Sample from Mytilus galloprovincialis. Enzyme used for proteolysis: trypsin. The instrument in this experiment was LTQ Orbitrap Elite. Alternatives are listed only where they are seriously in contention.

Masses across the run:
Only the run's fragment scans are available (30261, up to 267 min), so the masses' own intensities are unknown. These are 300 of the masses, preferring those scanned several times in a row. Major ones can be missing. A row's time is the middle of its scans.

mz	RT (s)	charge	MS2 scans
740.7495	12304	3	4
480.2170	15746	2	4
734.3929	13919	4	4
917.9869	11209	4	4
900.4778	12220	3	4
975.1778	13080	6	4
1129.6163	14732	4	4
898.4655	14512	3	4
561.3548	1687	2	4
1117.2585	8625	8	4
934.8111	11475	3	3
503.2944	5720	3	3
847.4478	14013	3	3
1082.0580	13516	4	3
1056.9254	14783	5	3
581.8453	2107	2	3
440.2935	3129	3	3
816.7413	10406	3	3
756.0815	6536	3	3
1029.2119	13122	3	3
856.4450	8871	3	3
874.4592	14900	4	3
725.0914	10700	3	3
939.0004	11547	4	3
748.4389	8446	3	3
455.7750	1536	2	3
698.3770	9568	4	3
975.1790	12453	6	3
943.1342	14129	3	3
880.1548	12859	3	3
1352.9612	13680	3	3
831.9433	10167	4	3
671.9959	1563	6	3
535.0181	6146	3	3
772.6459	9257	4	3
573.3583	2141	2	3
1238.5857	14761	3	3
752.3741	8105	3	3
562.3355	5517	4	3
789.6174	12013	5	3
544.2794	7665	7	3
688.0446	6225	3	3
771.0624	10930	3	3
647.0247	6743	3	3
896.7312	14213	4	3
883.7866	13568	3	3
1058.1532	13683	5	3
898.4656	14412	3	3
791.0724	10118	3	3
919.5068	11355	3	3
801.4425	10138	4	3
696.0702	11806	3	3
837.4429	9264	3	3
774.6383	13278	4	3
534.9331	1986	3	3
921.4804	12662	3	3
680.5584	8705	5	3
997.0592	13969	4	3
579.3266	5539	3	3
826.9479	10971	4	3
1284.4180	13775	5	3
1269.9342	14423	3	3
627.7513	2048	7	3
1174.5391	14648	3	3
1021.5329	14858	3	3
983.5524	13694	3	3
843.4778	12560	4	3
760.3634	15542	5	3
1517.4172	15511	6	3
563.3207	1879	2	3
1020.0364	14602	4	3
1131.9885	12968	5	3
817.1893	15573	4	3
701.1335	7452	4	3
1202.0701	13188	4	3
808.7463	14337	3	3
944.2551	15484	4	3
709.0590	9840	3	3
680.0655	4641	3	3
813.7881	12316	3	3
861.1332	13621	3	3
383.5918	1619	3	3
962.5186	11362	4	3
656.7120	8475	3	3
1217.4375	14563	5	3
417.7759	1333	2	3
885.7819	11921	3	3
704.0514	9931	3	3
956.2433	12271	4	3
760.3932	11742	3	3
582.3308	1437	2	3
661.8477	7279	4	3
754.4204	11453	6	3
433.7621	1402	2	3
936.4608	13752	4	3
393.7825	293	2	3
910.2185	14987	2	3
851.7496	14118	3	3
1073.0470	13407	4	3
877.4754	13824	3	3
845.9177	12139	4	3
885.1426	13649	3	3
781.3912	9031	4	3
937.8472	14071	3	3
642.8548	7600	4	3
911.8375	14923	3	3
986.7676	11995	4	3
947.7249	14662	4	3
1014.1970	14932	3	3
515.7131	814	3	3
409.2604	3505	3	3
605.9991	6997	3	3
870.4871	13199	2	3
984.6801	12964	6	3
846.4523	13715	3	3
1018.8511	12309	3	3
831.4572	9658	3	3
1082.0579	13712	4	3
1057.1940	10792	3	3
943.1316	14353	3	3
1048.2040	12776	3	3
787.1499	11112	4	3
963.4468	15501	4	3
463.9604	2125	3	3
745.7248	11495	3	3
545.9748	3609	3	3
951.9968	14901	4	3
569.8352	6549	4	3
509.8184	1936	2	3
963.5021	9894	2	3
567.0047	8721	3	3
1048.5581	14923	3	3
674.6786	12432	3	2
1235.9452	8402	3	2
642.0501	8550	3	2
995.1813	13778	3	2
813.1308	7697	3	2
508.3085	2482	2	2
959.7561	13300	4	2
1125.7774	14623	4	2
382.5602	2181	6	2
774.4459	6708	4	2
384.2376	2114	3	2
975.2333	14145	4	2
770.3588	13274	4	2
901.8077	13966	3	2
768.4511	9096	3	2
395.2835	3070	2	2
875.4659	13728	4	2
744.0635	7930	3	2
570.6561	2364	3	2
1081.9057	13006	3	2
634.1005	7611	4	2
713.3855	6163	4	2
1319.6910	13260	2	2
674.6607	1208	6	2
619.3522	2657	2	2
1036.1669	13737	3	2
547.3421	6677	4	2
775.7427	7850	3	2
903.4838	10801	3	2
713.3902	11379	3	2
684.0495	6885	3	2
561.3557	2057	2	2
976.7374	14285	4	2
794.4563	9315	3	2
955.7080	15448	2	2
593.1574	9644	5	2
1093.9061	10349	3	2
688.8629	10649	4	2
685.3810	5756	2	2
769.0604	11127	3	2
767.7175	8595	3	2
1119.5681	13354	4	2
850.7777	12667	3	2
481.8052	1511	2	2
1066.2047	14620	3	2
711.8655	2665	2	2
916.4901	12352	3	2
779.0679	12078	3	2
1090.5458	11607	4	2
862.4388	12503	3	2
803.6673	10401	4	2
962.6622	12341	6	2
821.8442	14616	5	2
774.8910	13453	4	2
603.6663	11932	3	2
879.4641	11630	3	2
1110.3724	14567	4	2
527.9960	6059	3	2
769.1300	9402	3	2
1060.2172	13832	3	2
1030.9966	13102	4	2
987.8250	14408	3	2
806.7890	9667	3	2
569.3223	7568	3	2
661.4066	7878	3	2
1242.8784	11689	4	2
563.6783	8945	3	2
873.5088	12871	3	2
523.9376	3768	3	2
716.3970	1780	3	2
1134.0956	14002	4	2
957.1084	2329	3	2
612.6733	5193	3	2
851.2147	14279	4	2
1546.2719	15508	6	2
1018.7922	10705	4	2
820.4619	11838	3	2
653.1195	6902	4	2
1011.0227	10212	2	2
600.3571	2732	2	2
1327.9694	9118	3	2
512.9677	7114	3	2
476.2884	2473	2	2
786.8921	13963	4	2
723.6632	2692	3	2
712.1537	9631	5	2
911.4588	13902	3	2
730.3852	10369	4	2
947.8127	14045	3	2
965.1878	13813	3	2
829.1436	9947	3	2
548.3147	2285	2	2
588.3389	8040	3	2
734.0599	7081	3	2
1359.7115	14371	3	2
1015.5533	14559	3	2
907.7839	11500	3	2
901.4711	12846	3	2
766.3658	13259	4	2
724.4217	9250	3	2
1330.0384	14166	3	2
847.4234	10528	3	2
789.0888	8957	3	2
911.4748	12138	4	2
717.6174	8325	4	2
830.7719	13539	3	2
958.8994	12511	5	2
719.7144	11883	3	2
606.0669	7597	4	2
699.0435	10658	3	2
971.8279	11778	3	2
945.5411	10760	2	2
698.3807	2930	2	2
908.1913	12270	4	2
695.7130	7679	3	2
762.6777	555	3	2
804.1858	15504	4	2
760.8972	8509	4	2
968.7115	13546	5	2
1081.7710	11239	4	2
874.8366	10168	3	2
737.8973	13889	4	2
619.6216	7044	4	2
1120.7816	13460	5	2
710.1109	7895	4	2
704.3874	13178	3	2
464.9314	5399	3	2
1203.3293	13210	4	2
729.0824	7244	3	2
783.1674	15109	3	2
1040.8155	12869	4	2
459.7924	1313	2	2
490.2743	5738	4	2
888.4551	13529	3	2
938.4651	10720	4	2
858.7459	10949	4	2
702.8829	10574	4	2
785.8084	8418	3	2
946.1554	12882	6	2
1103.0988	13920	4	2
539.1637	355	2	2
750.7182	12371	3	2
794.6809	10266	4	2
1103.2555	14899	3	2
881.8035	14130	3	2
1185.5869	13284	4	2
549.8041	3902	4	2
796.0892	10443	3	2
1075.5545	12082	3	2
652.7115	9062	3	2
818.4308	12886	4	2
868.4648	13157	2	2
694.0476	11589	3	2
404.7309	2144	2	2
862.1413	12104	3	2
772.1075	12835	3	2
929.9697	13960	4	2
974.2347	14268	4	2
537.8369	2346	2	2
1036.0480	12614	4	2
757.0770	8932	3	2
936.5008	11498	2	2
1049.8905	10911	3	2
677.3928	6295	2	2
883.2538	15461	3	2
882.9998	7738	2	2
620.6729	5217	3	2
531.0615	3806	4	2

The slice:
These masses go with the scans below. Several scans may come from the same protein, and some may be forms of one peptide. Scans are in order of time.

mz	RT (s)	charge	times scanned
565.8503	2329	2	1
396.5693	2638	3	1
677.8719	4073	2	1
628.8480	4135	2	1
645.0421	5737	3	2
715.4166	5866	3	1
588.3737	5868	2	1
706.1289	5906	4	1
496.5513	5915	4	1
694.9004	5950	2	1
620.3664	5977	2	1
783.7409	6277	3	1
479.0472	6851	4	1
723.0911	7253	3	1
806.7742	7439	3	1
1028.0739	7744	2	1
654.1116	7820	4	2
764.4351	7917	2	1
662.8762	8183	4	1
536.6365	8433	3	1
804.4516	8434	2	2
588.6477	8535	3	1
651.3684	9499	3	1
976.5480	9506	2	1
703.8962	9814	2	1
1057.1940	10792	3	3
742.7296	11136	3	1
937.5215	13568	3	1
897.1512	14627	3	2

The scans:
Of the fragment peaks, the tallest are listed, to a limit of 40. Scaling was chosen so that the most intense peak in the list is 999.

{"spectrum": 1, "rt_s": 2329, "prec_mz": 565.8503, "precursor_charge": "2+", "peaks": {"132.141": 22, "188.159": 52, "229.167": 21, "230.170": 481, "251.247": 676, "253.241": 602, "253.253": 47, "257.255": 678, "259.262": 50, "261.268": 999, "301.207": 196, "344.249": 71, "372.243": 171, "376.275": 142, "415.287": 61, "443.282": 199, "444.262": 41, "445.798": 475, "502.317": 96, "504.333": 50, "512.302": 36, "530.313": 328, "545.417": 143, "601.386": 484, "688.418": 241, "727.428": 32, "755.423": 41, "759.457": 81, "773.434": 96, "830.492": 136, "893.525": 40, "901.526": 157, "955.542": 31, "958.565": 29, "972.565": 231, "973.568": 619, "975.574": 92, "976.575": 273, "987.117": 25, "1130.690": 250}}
Call: [TMT6plex]-AAASPQK[TMT6plex], 99%
What each peak is:
* 601.386 = y3
* 230.170 = intact tag
* 530.313 = b4
* 1130.690 = precursor
* 688.418 = y4
* 443.282 = b3
* 301.207 = b1
* 372.243 = b2
* 376.275 = y1
* 830.492 = y6
* 502.317 = a4
* 759.457 = y5
* 344.249 = a2
* 415.287 = a3
* 504.333 = y2
* 755.423 = b6
* 512.302 = b4-H2O
* 727.428 = a6

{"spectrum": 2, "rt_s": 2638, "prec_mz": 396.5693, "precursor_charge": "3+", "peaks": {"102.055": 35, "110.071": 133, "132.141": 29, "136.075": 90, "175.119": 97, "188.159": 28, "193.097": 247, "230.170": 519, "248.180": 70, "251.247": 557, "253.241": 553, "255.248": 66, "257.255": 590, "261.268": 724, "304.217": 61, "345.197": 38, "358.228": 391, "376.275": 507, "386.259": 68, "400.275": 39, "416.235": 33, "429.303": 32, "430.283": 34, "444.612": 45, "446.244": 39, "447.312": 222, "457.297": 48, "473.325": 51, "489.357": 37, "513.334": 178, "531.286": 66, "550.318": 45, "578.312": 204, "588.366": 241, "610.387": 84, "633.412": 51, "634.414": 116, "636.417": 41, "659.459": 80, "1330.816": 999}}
Call: [TMT6plex]-AGYGHPK[TMT6plex], 60%
What each peak is:
* 230.170 = intact tag
* 376.275 = y1
* 358.228 = b2
* 578.312 = b4
* 110.071 = imm. H
* 136.075 = imm. Y
* 610.387 = y3
* 473.325 = y2
* 550.318 = a4

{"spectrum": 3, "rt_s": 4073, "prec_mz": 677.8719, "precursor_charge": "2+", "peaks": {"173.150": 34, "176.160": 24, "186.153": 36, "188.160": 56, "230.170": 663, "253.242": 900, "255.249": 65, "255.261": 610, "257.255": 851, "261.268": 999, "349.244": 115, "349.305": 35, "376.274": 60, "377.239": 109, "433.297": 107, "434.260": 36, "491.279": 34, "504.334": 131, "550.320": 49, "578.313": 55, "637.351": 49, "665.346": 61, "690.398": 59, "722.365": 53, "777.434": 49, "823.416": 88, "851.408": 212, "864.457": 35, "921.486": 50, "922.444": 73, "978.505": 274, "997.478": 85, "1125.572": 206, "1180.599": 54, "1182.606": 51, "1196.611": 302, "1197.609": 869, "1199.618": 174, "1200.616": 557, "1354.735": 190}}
Call: [TMT6plex]-FGGSSGEAGK[TMT6plex], 99%
What each peak is:
* 230.170 = intact tag
* 978.505 = y9
* 851.408 = b7
* 1354.735 = precursor
* 504.334 = y3
* 349.244 = a1
* 377.239 = b1
* 433.297 = y2
* 823.416 = a7
* 922.444 = b8
* 665.346 = b5
* 376.274 = y1
* 690.398 = y5
* 578.313 = b4
* 722.365 = b6
* 921.486 = y8
* 550.320 = a4
* 637.351 = a5
* 777.434 = y6
* 434.260 = b2
* 864.457 = y7
* 491.279 = b3

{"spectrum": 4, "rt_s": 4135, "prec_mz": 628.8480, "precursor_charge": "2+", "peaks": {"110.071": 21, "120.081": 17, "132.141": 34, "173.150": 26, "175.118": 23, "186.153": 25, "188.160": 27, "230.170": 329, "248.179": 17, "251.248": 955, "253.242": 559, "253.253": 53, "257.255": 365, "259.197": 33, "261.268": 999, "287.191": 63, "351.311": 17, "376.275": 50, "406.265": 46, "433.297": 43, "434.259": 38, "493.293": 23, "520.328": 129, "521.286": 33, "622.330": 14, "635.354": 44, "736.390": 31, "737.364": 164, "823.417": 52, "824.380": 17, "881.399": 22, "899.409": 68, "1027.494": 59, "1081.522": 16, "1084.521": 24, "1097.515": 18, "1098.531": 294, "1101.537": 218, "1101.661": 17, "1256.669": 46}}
Call: [TMT6plex]-GFSTDSGK[TMT6plex], 90%
What each peak is:
* 230.170 = intact tag
* 737.364 = b5
* 520.328 = y3
* 287.191 = b1
* 376.275 = y1
* 406.265 = a2
* 635.354 = y4
* 433.297 = y2
* 434.259 = b2
* 521.286 = b3
* 259.197 = a1
* 493.293 = a3
* 120.081 = imm. F

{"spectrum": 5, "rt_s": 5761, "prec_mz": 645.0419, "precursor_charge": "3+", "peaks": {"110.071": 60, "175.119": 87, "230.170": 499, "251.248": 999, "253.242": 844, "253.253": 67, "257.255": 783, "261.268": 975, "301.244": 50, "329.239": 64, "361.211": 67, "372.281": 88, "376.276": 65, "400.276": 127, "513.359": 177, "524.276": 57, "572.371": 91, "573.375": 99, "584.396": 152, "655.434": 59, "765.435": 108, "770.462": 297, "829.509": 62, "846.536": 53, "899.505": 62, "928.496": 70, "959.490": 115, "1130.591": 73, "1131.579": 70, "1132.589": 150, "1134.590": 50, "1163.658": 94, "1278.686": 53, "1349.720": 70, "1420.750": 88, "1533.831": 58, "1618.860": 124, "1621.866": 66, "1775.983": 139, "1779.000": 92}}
Call: [TMT6plex]-GILAADESTGSIGK[TMT6plex]R, 99%
What each peak is:
* 230.170 = intact tag
* 770.462 = b6
* 513.359 = b3
* 584.396 = b4
* 400.276 = b2
* 1163.658 = y9
* 572.371 = y3-NH3
* 372.281 = a2
* 1420.750 = y12
* 175.119 = y1
* 1349.720 = y11
* 829.509 = y6-NH3
* 899.505 = b7
* 655.434 = b5
* 1533.831 = y13
* 1278.686 = y10
* 846.536 = y6

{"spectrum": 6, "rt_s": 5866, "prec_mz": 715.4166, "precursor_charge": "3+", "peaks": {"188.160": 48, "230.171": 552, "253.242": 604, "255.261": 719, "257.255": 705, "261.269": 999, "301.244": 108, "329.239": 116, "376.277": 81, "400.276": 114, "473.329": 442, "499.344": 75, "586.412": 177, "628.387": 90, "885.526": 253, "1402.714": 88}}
Call: [TMT6plex]-VAVEC[Carbamidomethyl]K[TMT6plex]NPSDLPK[TMT6plex], 99%
What each peak is:
* 230.171 = intact tag
* 473.329 = y2
* 885.526 = y6
* 586.412 = y3
* 329.239 = b1
* 400.276 = b2
* 301.244 = a1
* 628.387 = b4
* 376.277 = y1
* 499.344 = b3

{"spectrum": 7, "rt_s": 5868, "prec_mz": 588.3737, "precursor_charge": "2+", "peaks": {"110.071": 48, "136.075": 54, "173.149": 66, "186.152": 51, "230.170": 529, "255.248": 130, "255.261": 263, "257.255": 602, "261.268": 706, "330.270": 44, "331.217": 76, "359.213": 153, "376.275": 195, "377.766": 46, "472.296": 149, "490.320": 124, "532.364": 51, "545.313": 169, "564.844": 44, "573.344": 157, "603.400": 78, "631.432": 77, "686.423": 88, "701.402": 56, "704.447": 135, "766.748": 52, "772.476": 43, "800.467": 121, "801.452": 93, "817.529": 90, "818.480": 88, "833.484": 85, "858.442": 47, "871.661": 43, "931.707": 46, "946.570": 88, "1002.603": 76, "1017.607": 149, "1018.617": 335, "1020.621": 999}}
Call: [TMT6plex]-EITGAVK[TMT6plex], 70%
What each peak is:
* 230.170 = intact tag
* 376.275 = y1
* 573.344 = b3
* 359.213 = b1
* 472.296 = b2
* 704.447 = y5
* 800.467 = b6
* 817.529 = y6
* 603.400 = y4
* 331.217 = a1
* 701.402 = b5
* 772.476 = a6

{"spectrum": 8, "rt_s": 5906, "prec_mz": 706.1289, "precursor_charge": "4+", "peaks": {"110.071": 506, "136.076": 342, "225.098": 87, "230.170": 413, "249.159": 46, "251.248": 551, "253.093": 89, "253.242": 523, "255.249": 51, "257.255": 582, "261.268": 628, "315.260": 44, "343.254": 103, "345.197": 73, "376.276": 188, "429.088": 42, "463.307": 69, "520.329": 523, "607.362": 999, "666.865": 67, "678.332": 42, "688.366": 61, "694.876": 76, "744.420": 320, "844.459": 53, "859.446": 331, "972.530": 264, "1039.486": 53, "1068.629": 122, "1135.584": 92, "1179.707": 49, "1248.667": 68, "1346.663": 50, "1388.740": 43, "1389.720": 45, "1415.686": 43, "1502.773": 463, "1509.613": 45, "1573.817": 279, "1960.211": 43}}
Call: [TMT6plex]-DK[TMT6plex]QGSELDGNALYLDHSGSK[TMT6plex], 99%
What each peak is:
* 607.362 = y4
* 520.329 = y3
* 110.071 = imm. H
* 1502.773 = b10
* 230.170 = intact tag
* 136.076 = imm. Y
* 859.446 = y6
* 744.420 = y5
* 1573.817 = b11
* 972.530 = y7
* 376.276 = y1
* 1135.584 = y8
* 253.093 = DH internal
* 225.098 = HS internal
* 694.876 = b9(2+)
* 345.197 = b1
* 463.307 = y2
* 1248.667 = y9
* 1388.740 = b9

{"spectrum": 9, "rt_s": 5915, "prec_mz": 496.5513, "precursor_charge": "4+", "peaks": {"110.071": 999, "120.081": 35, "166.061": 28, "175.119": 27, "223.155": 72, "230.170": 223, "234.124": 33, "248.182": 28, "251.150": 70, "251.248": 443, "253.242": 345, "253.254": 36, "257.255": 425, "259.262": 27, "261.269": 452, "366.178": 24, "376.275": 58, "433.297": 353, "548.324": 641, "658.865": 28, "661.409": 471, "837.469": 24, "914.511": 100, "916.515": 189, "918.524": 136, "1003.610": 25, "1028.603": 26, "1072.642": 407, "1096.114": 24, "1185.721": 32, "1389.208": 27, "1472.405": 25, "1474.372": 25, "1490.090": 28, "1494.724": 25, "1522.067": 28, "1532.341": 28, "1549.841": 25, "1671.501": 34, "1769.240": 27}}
Call: [TMT6plex]-K[TMT6plex]LEQDLHLDGK[TMT6plex], 99%
What each peak is:
* 110.071 = imm. H
* 548.324 = y3
* 661.409 = y4
* 1072.642 = b5
* 433.297 = y2
* 230.170 = intact tag
* 223.155 = LH-CO internal
* 251.150 = LH internal
* 376.275 = y1
* 1185.721 = b6
* 366.178 = DLH internal

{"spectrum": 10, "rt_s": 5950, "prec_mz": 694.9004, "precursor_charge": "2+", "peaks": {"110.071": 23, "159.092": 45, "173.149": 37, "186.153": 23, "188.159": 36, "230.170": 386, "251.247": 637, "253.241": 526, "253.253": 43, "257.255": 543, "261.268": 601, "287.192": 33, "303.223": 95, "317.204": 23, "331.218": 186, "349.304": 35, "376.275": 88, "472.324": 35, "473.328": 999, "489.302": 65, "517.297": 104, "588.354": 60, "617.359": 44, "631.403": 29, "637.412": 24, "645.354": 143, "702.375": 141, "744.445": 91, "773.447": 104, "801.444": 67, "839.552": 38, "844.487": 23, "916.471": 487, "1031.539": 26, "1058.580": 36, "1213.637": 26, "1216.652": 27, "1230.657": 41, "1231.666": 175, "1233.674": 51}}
Call: [TMT6plex]-TWQGVDPK[TMT6plex], 99%
What each peak is:
* 473.328 = y2
* 916.471 = b6
* 230.170 = intact tag
* 331.218 = b1
* 645.354 = b3
* 702.375 = b4
* 517.297 = b2
* 773.447 = a5
* 303.223 = a1
* 744.445 = y5
* 376.275 = y1
* 801.444 = b5
* 489.302 = a2
* 588.354 = y3
* 159.092 = imm. W
* 617.359 = a3
* 1058.580 = y7

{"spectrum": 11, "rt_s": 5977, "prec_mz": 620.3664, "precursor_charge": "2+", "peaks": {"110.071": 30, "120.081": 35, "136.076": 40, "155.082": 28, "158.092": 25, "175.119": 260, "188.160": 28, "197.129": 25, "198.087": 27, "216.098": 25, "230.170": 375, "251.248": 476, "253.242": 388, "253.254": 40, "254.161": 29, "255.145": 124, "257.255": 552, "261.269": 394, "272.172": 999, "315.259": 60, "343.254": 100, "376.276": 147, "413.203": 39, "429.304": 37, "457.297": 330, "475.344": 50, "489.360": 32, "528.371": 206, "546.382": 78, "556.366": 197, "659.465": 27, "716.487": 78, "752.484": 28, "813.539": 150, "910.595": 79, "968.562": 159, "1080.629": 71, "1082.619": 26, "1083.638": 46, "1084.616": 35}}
Call: [TMT6plex]-LNVPVTDPR, 99%
What each peak is:
* 272.172 = y2
* 230.170 = intact tag
* 457.297 = b2
* 175.119 = y1
* 528.371 = a3
* 556.366 = b3
* 968.562 = b7
* 255.145 = y2-NH3
* 343.254 = b1
* 315.259 = a1
* 413.203 = PVTD internal
* 429.304 = a2
* 254.161 = y2-H2O
* 752.484 = b5
* 158.092 = y1-NH3
* 197.129 = VP internal

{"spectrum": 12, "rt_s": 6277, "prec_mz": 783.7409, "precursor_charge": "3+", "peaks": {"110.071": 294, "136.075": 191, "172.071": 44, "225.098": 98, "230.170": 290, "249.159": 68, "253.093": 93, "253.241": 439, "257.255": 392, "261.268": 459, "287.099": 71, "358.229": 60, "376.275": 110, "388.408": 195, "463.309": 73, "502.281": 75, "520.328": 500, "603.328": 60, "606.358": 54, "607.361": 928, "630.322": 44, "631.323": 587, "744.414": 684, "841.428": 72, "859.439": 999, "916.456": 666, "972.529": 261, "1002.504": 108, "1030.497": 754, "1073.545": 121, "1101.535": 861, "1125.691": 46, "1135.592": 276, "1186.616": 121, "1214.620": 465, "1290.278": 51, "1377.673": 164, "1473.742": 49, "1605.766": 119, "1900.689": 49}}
Compared with scan 8, this peptide measures about 472.29 Da lighter. Recurring here: scan 8's y1, y2, y3, y4, y7 and y8. Moved by the same mass: that scan's b9 to 916.456 (b7 here), b10 to 1030.497 (b8 here), b11 to 1101.535 (b9 here).
Call: [TMT6plex]-QGSELDGNALYLDHSGSK[TMT6plex], 99%
What each peak is:
* 859.439 = b6
* 607.361 = y4
* 1101.535 = b9
* 1030.497 = b8
* 744.414 = b5
* 916.456 = b7
* 631.323 = b4
* 520.328 = y3
* 1214.620 = b10
* 110.071 = imm. H
* 230.170 = intact tag
* 1135.592 = y8
* 972.529 = y7
* 136.075 = imm. Y
* 1377.673 = b11
* 1073.545 = a9
* 376.275 = y1
* 1002.504 = a8
* 225.098 = HS internal
* 253.093 = DH internal
* 502.281 = b3
* 463.309 = y2
* 841.428 = b6-H2O
* 287.099 = DGN internal
* 358.229 = b1
* 603.328 = a4
* 1473.742 = b12-NH3
* 172.071 = GN internal

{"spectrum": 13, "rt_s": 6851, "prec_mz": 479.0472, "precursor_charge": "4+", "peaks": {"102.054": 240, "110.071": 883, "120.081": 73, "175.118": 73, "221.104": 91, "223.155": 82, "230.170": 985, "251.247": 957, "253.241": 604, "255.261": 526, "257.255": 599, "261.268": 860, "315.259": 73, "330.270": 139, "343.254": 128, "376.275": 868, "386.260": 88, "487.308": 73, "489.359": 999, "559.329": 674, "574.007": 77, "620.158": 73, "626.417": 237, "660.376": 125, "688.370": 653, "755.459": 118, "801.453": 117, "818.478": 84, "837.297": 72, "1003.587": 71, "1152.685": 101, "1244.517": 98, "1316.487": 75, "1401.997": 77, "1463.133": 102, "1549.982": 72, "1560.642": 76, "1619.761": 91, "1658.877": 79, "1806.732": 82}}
Call: [TMT6plex]-ITDELK[TMT6plex]EHLK[TMT6plex], 99%
What each peak is:
* 489.359 = y2
* 230.170 = intact tag
* 110.071 = imm. H
* 376.275 = y1
* 559.329 = b3
* 688.370 = b4
* 102.054 = imm. E
* 626.417 = y3
* 343.254 = b1
* 660.376 = a4
* 755.459 = y4
* 801.453 = b5
* 315.259 = a1
* 487.308 = K[TMT6plex]E internal

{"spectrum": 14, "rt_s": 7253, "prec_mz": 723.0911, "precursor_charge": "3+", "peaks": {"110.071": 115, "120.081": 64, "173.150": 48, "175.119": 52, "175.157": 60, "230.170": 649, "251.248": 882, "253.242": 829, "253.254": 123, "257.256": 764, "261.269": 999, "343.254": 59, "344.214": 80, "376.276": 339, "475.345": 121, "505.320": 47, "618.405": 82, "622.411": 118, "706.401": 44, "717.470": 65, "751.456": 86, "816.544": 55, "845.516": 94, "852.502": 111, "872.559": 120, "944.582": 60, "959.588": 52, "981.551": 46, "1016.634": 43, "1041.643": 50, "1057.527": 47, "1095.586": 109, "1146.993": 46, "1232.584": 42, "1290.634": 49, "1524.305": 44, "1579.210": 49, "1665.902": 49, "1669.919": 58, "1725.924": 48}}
Call: [TMT6plex]-K[TMT6plex]IGDSINETEFVK[TMT6plex], 98%
What each peak is:
* 230.170 = intact tag
* 376.276 = y1
* 475.345 = y2
* 872.559 = b4
* 622.411 = y3
* 852.502 = y5
* 1095.586 = y7
* 751.456 = y4
* 120.081 = imm. F
* 959.588 = b5
* 981.551 = y6

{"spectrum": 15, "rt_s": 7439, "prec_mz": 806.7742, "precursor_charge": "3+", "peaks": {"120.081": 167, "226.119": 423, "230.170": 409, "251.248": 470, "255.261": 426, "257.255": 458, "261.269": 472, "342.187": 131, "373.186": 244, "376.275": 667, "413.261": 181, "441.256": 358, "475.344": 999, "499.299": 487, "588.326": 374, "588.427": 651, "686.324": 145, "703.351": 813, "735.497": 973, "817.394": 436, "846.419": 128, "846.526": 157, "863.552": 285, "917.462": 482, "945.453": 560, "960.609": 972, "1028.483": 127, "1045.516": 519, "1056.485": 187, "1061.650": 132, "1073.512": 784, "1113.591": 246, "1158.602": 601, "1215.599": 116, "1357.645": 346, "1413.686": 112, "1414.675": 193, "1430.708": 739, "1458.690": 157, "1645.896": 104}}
Call: RGQVFDNQQIGNTPQFIVK[TMT6plex], 99%
What each peak is:
* 475.344 = y2
* 735.497 = y4
* 960.609 = y6
* 703.351 = b6
* 1073.512 = b9
* 376.275 = y1
* 588.427 = y3
* 945.453 = b8
* 1045.516 = a9
* 917.462 = a8
* 817.394 = b7
* 226.119 = PQ internal
* 230.170 = intact tag
* 588.326 = b5
* 441.256 = b4
* 1357.645 = b12
* 863.552 = y5
* 373.186 = PQF internal
* 1056.485 = b9-NH3
* 413.261 = a4
* 120.081 = imm. F
* 846.526 = y5-NH3
* 686.324 = b6-NH3
* 1061.650 = y7
* 342.187 = b3

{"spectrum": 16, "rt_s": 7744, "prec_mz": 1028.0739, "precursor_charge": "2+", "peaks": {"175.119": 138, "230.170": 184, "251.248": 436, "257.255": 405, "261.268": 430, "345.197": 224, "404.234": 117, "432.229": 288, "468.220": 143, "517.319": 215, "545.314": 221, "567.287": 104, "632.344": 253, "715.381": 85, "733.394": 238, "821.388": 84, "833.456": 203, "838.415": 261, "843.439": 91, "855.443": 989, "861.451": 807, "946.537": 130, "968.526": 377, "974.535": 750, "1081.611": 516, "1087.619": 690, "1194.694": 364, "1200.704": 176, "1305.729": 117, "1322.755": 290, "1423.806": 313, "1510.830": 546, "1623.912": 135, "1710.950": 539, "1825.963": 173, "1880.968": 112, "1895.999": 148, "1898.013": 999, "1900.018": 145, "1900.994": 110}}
Call: [TMT6plex]-DSLSTQIIIPQNQVNR, 99%
What each peak is:
* 855.443 = y7
* 861.451 = b6
* 974.535 = b7
* 1087.619 = b8
* 1510.830 = y13
* 1710.950 = y15
* 1081.611 = y9
* 968.526 = y8
* 1194.694 = y10
* 1423.806 = y12
* 1322.755 = y11
* 432.229 = b2
* 838.415 = y7-NH3
* 632.344 = b4
* 733.394 = b5
* 345.197 = b1
* 545.314 = b3
* 517.319 = a3
* 833.456 = a6
* 230.170 = intact tag
* 1200.704 = b9
* 468.220 = PQNQ internal
* 175.119 = y1
* 1623.912 = y14
* 946.537 = a7
* 404.234 = a2
* 1305.729 = y11-NH3
* 567.287 = PQNQV internal
* 843.439 = b6-H2O
* 715.381 = b5-H2O

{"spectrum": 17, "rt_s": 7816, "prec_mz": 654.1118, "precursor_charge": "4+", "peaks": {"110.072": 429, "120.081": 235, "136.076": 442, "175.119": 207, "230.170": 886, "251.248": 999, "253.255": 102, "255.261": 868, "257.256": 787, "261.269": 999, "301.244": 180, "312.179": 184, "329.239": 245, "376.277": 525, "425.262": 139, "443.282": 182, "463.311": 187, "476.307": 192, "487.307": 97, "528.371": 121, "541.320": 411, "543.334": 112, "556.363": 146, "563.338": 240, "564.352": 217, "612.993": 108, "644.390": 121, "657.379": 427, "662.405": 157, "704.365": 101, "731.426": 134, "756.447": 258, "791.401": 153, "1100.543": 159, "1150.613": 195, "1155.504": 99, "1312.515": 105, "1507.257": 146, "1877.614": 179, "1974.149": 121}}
Call: [TMT6plex]-FVSVSELK[TMT6plex]EPTDDGSTSK[TMT6plex], 90%
What each peak is:
* 230.170 = intact tag
* 376.277 = y1
* 563.338 = b3
* 120.081 = imm. F
* 564.352 = y3
* 476.307 = b2
* 463.311 = y2
* 662.405 = b4
* 731.426 = b5-H2O
* 644.390 = b4-H2O

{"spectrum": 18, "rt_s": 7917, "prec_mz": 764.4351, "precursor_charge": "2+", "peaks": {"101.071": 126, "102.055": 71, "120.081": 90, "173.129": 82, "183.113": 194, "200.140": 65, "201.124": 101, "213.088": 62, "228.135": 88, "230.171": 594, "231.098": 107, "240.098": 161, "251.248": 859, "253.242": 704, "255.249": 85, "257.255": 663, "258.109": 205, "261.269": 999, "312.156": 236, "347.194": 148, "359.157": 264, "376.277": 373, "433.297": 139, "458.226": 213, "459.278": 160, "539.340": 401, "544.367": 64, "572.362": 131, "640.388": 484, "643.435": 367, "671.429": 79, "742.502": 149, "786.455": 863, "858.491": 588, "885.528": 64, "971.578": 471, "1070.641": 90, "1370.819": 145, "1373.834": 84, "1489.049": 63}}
Call: VTEQVLAFTYK[TMT6plex], 99%
What each peak is:
* 230.171 = intact tag
* 858.491 = y5
* 640.388 = y3
* 971.578 = y6
* 539.340 = y2
* 376.277 = y1
* 359.157 = TEQ internal
* 312.156 = b3-H2O
* 458.226 = b4
* 183.113 = b2-H2O
* 101.071 = imm. Q
* 201.124 = b2
* 120.081 = imm. F
* 1070.641 = y7
* 173.129 = a2
* 102.055 = imm. E

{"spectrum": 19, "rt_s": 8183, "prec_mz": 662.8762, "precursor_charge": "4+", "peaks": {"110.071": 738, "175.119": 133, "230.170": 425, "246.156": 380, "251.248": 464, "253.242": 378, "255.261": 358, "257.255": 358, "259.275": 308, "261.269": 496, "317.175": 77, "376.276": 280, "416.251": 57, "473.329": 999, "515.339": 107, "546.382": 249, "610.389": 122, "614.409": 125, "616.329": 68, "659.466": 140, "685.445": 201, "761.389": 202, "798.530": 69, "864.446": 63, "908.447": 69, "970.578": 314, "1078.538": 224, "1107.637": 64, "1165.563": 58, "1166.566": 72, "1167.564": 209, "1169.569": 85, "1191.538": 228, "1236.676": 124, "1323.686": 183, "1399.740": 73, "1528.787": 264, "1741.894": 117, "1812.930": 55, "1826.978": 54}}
Call: [TMT6plex]-LATVAIGDHEYEVGGAIIHPK[TMT6plex], 99%
What each peak is:
* 473.329 = y2
* 110.071 = imm. H
* 230.170 = intact tag
* 970.578 = b8
* 376.276 = y1
* 1528.787 = b12
* 685.445 = b5
* 614.409 = b4
* 1236.676 = b10
* 610.389 = y3
* 1741.894 = b15
* 515.339 = b3
* 1399.740 = b11
* 798.530 = b6
* 1107.637 = b9
* 1812.930 = b16
Probable co-eluting peptide: [TMT6plex]-WAEFTVDAR/2 at m/z 662.35, with y1 175.119, y2 246.156, b3 616.329, b5 864.446, y8 908.447, b7 1078.538

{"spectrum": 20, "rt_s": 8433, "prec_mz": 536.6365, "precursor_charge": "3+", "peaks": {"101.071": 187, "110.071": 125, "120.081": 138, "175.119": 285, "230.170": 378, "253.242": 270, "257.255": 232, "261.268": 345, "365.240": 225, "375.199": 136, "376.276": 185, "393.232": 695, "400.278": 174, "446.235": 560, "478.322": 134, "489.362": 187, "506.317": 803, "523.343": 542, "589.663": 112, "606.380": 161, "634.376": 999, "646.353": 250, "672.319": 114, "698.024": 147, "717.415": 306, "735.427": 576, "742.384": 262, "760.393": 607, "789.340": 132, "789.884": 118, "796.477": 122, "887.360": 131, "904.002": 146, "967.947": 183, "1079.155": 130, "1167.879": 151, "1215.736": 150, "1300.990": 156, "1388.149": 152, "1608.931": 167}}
Call: [TMT6plex]-YLQTLNSIAAER, 99%
What each peak is:
* 634.376 = b3
* 506.317 = b2
* 393.232 = b1
* 760.393 = y7
* 735.427 = b4
* 446.235 = y4
* 230.170 = intact tag
* 717.415 = b4-H2O
* 175.119 = y1
* 742.384 = y7-H2O
* 646.353 = y6
* 365.240 = a1
* 101.071 = imm. Q
* 606.380 = a3
* 375.199 = y3
* 478.322 = a2

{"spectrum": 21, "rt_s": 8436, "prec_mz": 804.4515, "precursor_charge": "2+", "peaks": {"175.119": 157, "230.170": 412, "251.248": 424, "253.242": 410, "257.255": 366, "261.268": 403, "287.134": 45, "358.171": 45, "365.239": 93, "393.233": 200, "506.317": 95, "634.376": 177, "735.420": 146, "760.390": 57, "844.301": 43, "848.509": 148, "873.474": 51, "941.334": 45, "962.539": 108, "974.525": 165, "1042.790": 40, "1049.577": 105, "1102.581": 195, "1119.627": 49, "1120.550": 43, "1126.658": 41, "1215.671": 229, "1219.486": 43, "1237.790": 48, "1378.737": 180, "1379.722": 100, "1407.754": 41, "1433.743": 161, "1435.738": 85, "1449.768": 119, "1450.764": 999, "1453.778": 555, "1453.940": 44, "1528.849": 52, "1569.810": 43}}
The same neutral mass as scan 20, in a different charge state and at about the same time. The peaks in common include scan 20's b1, b2, b3, b4, y1 and y7.
Call: [TMT6plex]-YLQTLNSIAAER, 99%
What each peak is:
* 230.170 = intact tag
* 1215.671 = y11
* 393.233 = b1
* 1102.581 = y10
* 634.376 = b3
* 974.525 = y9
* 175.119 = y1
* 848.509 = b5
* 735.420 = b4
* 962.539 = b6
* 1049.577 = b7
* 506.317 = b2
* 365.239 = a1
* 760.390 = y7
* 873.474 = y8
* 287.134 = y2-NH3
* 358.171 = y3-NH3

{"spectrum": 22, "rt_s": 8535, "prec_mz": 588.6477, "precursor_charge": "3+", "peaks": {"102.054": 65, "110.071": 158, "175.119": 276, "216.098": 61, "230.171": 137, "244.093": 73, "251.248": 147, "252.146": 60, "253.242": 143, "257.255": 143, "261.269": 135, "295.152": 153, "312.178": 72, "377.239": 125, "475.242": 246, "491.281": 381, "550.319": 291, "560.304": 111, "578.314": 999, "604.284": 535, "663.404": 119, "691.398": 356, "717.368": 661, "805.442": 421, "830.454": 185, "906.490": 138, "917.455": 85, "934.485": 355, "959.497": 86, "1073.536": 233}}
Call: [TMT6plex]-FNSINELIEYHR, 99%
What each peak is:
* 578.314 = b3
* 717.368 = y5
* 604.284 = y4
* 805.442 = b5
* 491.281 = b2
* 691.398 = b4
* 934.485 = b6
* 550.319 = a3
* 175.119 = y1
* 475.242 = y3
* 1073.536 = y8
* 830.454 = y6
* 110.071 = imm. H
* 295.152 = y2-NH3
* 906.490 = a6
* 230.171 = intact tag
* 377.239 = b1
* 663.404 = a4
* 560.304 = b3-H2O
* 959.497 = y7
* 917.455 = b6-NH3
* 244.093 = NE internal
* 312.178 = y2
* 102.054 = imm. E
* 216.098 = NE-CO internal

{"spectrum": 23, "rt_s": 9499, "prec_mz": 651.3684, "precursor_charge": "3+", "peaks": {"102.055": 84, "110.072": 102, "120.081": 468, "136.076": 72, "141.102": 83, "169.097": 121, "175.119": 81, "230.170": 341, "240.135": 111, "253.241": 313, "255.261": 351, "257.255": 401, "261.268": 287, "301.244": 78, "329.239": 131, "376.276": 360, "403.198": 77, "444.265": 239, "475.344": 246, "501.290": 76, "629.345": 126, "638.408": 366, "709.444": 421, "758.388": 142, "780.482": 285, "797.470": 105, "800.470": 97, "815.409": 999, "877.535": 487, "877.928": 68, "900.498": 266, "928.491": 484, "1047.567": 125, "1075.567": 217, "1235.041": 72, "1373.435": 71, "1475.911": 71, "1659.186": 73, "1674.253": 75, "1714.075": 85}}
Call: [TMT6plex]-VN[Deamidated]GQEGIFPAAYVK[TMT6plex], 99%
What each peak is:
* 815.409 = b6
* 877.535 = y6
* 928.491 = b7
* 120.081 = imm. F
* 709.444 = y4
* 638.408 = y3
* 376.276 = y1
* 230.170 = intact tag
* 780.482 = y5
* 900.498 = a7
* 475.344 = y2
* 444.265 = b2
* 1075.567 = b8
* 758.388 = b5
* 329.239 = b1
* 629.345 = b4
* 1047.567 = a8
* 169.097 = PA internal
* 240.135 = PAA internal
* 102.055 = imm. E
* 141.102 = PA-CO internal
* 301.244 = a1
* 403.198 = PAAY internal
* 501.290 = b3
* 136.076 = imm. Y

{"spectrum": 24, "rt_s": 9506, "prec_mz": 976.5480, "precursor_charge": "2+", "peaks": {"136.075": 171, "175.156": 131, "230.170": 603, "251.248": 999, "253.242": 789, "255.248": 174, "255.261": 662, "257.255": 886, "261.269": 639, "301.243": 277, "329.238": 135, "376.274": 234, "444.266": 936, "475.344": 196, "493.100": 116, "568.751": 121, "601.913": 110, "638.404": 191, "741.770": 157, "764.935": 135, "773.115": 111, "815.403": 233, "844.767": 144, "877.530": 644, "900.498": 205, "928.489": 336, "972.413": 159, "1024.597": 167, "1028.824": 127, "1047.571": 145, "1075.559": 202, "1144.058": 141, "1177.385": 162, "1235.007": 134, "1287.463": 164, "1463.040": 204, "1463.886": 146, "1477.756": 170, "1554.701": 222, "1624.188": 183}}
The same neutral mass as scan 23, at another charge and at about the same time. The peaks in common include that scan's b2, b6, b7, b8, y1, y2, y3 and y6.
Call: [TMT6plex]-VN[Deamidated]GQEGIFPAAYVK[TMT6plex], 99%
What each peak is:
* 444.266 = b2
* 877.530 = y6
* 230.170 = intact tag
* 928.489 = b7
* 301.243 = a1
* 376.274 = y1
* 815.403 = b6
* 900.498 = a7
* 1075.559 = b8
* 475.344 = y2
* 638.404 = y3
* 136.075 = imm. Y
* 1477.756 = b12
* 1024.597 = y7
* 329.238 = b1

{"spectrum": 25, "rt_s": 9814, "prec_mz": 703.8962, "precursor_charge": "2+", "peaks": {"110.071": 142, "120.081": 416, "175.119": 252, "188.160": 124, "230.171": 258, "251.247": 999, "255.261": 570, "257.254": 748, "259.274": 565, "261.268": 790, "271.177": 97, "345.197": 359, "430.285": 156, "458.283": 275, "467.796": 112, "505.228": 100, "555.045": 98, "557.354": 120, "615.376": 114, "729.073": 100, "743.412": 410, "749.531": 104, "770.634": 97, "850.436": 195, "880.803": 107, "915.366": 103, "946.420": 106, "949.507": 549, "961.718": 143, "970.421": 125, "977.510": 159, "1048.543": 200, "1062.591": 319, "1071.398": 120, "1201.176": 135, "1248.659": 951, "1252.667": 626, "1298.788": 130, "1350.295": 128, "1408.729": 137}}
Call: [TMT6plex]-DIVGEFSAALR, 99%
What each peak is:
* 949.507 = y9
* 120.081 = imm. F
* 743.412 = b5
* 345.197 = b1
* 1062.591 = y10
* 458.283 = b2
* 230.171 = intact tag
* 175.119 = y1
* 1048.543 = b8
* 850.436 = y8
* 977.510 = b7
* 557.354 = b3
* 271.177 = y2-NH3

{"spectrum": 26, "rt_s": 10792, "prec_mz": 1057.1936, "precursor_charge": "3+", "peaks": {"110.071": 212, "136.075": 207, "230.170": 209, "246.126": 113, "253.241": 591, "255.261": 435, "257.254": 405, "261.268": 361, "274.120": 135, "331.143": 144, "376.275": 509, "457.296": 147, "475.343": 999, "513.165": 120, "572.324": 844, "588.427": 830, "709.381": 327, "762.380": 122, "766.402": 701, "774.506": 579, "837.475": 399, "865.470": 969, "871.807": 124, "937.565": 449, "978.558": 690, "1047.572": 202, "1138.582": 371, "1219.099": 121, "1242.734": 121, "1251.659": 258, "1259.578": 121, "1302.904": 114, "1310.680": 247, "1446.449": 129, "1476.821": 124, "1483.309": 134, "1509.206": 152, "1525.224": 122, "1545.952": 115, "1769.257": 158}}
Call: [TMT6plex]-NLDHGVLC[Carbamidomethyl]IGYGTDDSGNDYWLVK[TMT6plex], 99%
What each peak is:
* 475.343 = y2
* 865.470 = b6
* 572.324 = b3
* 588.427 = y3
* 766.402 = b5
* 978.558 = b7
* 774.506 = y4
* 376.275 = y1
* 937.565 = y5
* 837.475 = a6
* 1138.582 = b8
* 709.381 = b4
* 1251.659 = b9
* 1310.680 = y9
* 110.071 = imm. H
* 230.170 = intact tag
* 136.075 = imm. Y
* 457.296 = b2
* 331.143 = C[Carbamidomethyl]IG internal
* 274.120 = LC[Carbamidomethyl] internal
* 246.126 = LC[Carbamidomethyl]-CO internal

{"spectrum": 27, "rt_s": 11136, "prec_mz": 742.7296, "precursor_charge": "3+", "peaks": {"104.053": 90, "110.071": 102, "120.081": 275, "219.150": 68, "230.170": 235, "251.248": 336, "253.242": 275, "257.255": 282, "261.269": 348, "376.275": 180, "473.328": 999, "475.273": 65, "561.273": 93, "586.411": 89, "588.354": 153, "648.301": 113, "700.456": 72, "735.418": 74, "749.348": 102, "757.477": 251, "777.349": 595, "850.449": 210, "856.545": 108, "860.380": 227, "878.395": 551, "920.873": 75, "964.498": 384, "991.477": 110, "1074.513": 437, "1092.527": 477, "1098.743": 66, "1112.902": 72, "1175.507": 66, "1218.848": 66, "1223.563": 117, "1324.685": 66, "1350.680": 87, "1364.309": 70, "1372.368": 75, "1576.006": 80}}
Call: [TMT6plex]-TDDSETITMFVGNLPK[TMT6plex], 99%
What each peak is:
* 473.328 = y2
* 777.349 = b5
* 878.395 = b6
* 1092.527 = b8
* 1074.513 = b8-H2O
* 120.081 = imm. F
* 757.477 = y5
* 230.170 = intact tag
* 860.380 = b6-H2O
* 376.275 = y1
* 1223.563 = b9
* 648.301 = b4
* 991.477 = b7
* 856.545 = y6
* 749.348 = a5
* 561.273 = b3
* 104.053 = imm. M
* 586.411 = y3
* 700.456 = y4

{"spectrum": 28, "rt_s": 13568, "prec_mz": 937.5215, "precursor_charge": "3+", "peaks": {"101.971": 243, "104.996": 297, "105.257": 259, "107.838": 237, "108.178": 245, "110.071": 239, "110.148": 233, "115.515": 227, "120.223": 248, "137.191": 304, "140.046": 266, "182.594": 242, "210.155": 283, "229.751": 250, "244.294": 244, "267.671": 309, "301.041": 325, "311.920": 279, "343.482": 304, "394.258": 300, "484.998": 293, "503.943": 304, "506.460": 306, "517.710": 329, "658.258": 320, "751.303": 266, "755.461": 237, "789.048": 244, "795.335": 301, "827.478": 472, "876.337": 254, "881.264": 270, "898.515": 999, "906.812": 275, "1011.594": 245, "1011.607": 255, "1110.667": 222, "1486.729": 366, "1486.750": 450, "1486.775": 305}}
Call: [TMT6plex]-IQGALDALVLTPATFEPAQIEEVR, 60%
What each peak is:
* 898.515 = b7
* 827.478 = b6
* 1486.750 = y13
* 1011.607 = b8
* 1110.667 = b9

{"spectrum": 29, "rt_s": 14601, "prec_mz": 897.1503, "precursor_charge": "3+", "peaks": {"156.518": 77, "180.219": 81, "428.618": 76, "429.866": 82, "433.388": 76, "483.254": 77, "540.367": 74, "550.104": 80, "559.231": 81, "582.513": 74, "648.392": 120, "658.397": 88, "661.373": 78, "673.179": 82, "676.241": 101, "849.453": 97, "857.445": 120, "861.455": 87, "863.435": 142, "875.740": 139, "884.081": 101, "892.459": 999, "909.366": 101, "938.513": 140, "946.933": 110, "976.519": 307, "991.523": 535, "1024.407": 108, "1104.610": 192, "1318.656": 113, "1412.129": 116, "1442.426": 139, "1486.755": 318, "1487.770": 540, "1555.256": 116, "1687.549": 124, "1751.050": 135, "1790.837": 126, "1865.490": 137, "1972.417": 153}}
Call: [TMT6plex]-GITFEDVLVPAENVLGQEGLGFR, 90%
What each peak is:
* 892.459 = b6
* 1487.770 = y14 iso1
* 991.523 = b7
* 1486.755 = y14
* 976.519 = y9
* 1104.610 = b8
* 863.435 = y8
* 648.392 = b4

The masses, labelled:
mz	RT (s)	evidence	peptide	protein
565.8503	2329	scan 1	[TMT6plex]-AAASPQK[TMT6plex]	Nucleolin (A0A8B6EPX2)
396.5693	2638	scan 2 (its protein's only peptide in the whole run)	[TMT6plex]-AGYGHPK[TMT6plex] (uncertain)	Uncharacterized protein (A0A8B6DID3), if the peptide is right (rests on one peptide)
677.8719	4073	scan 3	[TMT6plex]-FGGSSGEAGK[TMT6plex]	Nucleolin (A0A8B6EPX2)
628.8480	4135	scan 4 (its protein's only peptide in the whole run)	[TMT6plex]-GFSTDSGK[TMT6plex]	Uncharacterized protein (A0A3L5TR55) (rests on one peptide)
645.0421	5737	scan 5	[TMT6plex]-GILAADESTGSIGK[TMT6plex]R	Fructose-bisphosphate aldolase (A0A8B6BVI8)
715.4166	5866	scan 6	[TMT6plex]-VAVEC[Carbamidomethyl]K[TMT6plex]NPSDLPK[TMT6plex]	Elongation factor 2 (A0A8B6EYD8)
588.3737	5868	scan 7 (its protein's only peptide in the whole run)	[TMT6plex]-EITGAVK[TMT6plex] (uncertain)	Aminopeptidase B (A0A8B6FG19), if the peptide is right (rests on one peptide)
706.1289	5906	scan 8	[TMT6plex]-DK[TMT6plex]QGSELDGNALYLDHSGSK[TMT6plex]	Nucleolin (A0A8B6EPX2)
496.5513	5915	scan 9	[TMT6plex]-K[TMT6plex]LEQDLHLDGK[TMT6plex]	Interleukin enhancer-binding factor 2 (A0A8B6HEK0)
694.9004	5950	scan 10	[TMT6plex]-TWQGVDPK[TMT6plex]	Rab GDP dissociation inhibitor (A0A8B6BG90)
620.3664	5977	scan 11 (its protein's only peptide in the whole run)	[TMT6plex]-LNVPVTDPR	Dynein regulatory complex subunit 2 (A0A8B6DBU9) (rests on one peptide)
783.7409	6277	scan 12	[TMT6plex]-QGSELDGNALYLDHSGSK[TMT6plex]	Nucleolin (A0A8B6EPX2)
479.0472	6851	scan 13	[TMT6plex]-ITDELK[TMT6plex]EHLK[TMT6plex]	Structural maintenance of chromosomes protein (A0A8B6FDQ4)
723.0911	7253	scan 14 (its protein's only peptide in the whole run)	[TMT6plex]-K[TMT6plex]IGDSINETEFVK[TMT6plex]	Wolfamin (A0A8B6EXV9) (rests on one peptide)
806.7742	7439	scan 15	RGQVFDNQQIGNTPQFIVK[TMT6plex]	Elongation factor 2 (A0A8B6EYD8)
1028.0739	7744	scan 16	[TMT6plex]-DSLSTQIIIPQNQVNR	Rab GDP dissociation inhibitor (A0A8B6BG90)
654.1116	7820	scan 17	[TMT6plex]-FVSVSELK[TMT6plex]EPTDDGSTSK[TMT6plex]	Rab GDP dissociation inhibitor (A0A8B6BG90)
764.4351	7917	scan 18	VTEQVLAFTYK[TMT6plex]	Fructose-bisphosphate aldolase (A0A8B6BVI8)
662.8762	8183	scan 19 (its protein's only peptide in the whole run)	[TMT6plex]-LATVAIGDHEYEVGGAIIHPK[TMT6plex]	Prenylcysteine oxidase / farnesylcysteine lyase (A0A8B6ET55) (rests on one peptide)
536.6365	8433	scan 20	[TMT6plex]-YLQTLNSIAAER	Band 7 domain-containing protein (A0A8B6CWV3)
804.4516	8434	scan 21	[TMT6plex]-YLQTLNSIAAER	Band 7 domain-containing protein (A0A8B6CWV3)
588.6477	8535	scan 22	[TMT6plex]-FNSINELIEYHR	Growth factor receptor-binding protein 2 (A0A8B6FJI3)
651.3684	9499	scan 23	[TMT6plex]-VN[Deamidated]GQEGIFPAAYVK[TMT6plex]	Growth factor receptor-binding protein 2 (A0A8B6FJI3)
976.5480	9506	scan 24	[TMT6plex]-VN[Deamidated]GQEGIFPAAYVK[TMT6plex]	Growth factor receptor-binding protein 2 (A0A8B6FJI3)
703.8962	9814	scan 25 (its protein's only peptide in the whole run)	[TMT6plex]-DIVGEFSAALR	alpha-L-fucosidase (A0A8B6BNN3) (rests on one peptide)
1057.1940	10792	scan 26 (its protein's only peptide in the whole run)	[TMT6plex]-NLDHGVLC[Carbamidomethyl]IGYGTDDSGNDYWLVK[TMT6plex]	Cathepsin L (A0A8B6ERX1) (rests on one peptide)
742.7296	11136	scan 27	[TMT6plex]-TDDSETITMFVGNLPK[TMT6plex]	Nucleolin (A0A8B6EPX2)
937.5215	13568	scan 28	[TMT6plex]-IQGALDALVLTPATFEPAQIEEVR (uncertain)	Interleukin enhancer-binding factor 2 (A0A8B6HEK0), if the peptide is right
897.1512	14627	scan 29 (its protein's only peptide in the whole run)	[TMT6plex]-GITFEDVLVPAENVLGQEGLGFR	Medium-chain specific acyl-CoA dehydrogenase, mitochondrial (A0A8B6GGQ7) (rests on one peptide)

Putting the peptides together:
- Scans 1, 3, 8, 12 and 27: 5 peptides of Nucleolin (MGAL_10B047439, A0A8B6EPX2). These scans cover residues 48-54, 224-239, 382-401 and 412-421 of its 569 residues.
- Scans 5 and 18: 2 peptides of Fructose-bisphosphate aldolase (MGAL_10B028849, A0A8B6BVI8). These scans cover residues 31-45 and 207-217 of its 365 residues.
- Scans 6 and 15: 2 peptides of Elongation factor 2 (MGAL_10B026869, A0A8B6EYD8). These scans cover residues 491-503 and 751-769 of its 842 residues.
- Scans 10, 16 and 17: 3 peptides of Rab GDP dissociation inhibitor (MGAL_10B006587, A0A8B6BG90). These scans cover residues 156-163, 312-327 and 379-396 of its 440 residues.
- Scans 22, 23 and 24: 2 peptides of Growth factor receptor-binding protein 2 (MGAL_10B069296, A0A8B6FJI3). These scans cover residues 131-142 and 203-216 of its 218 residues.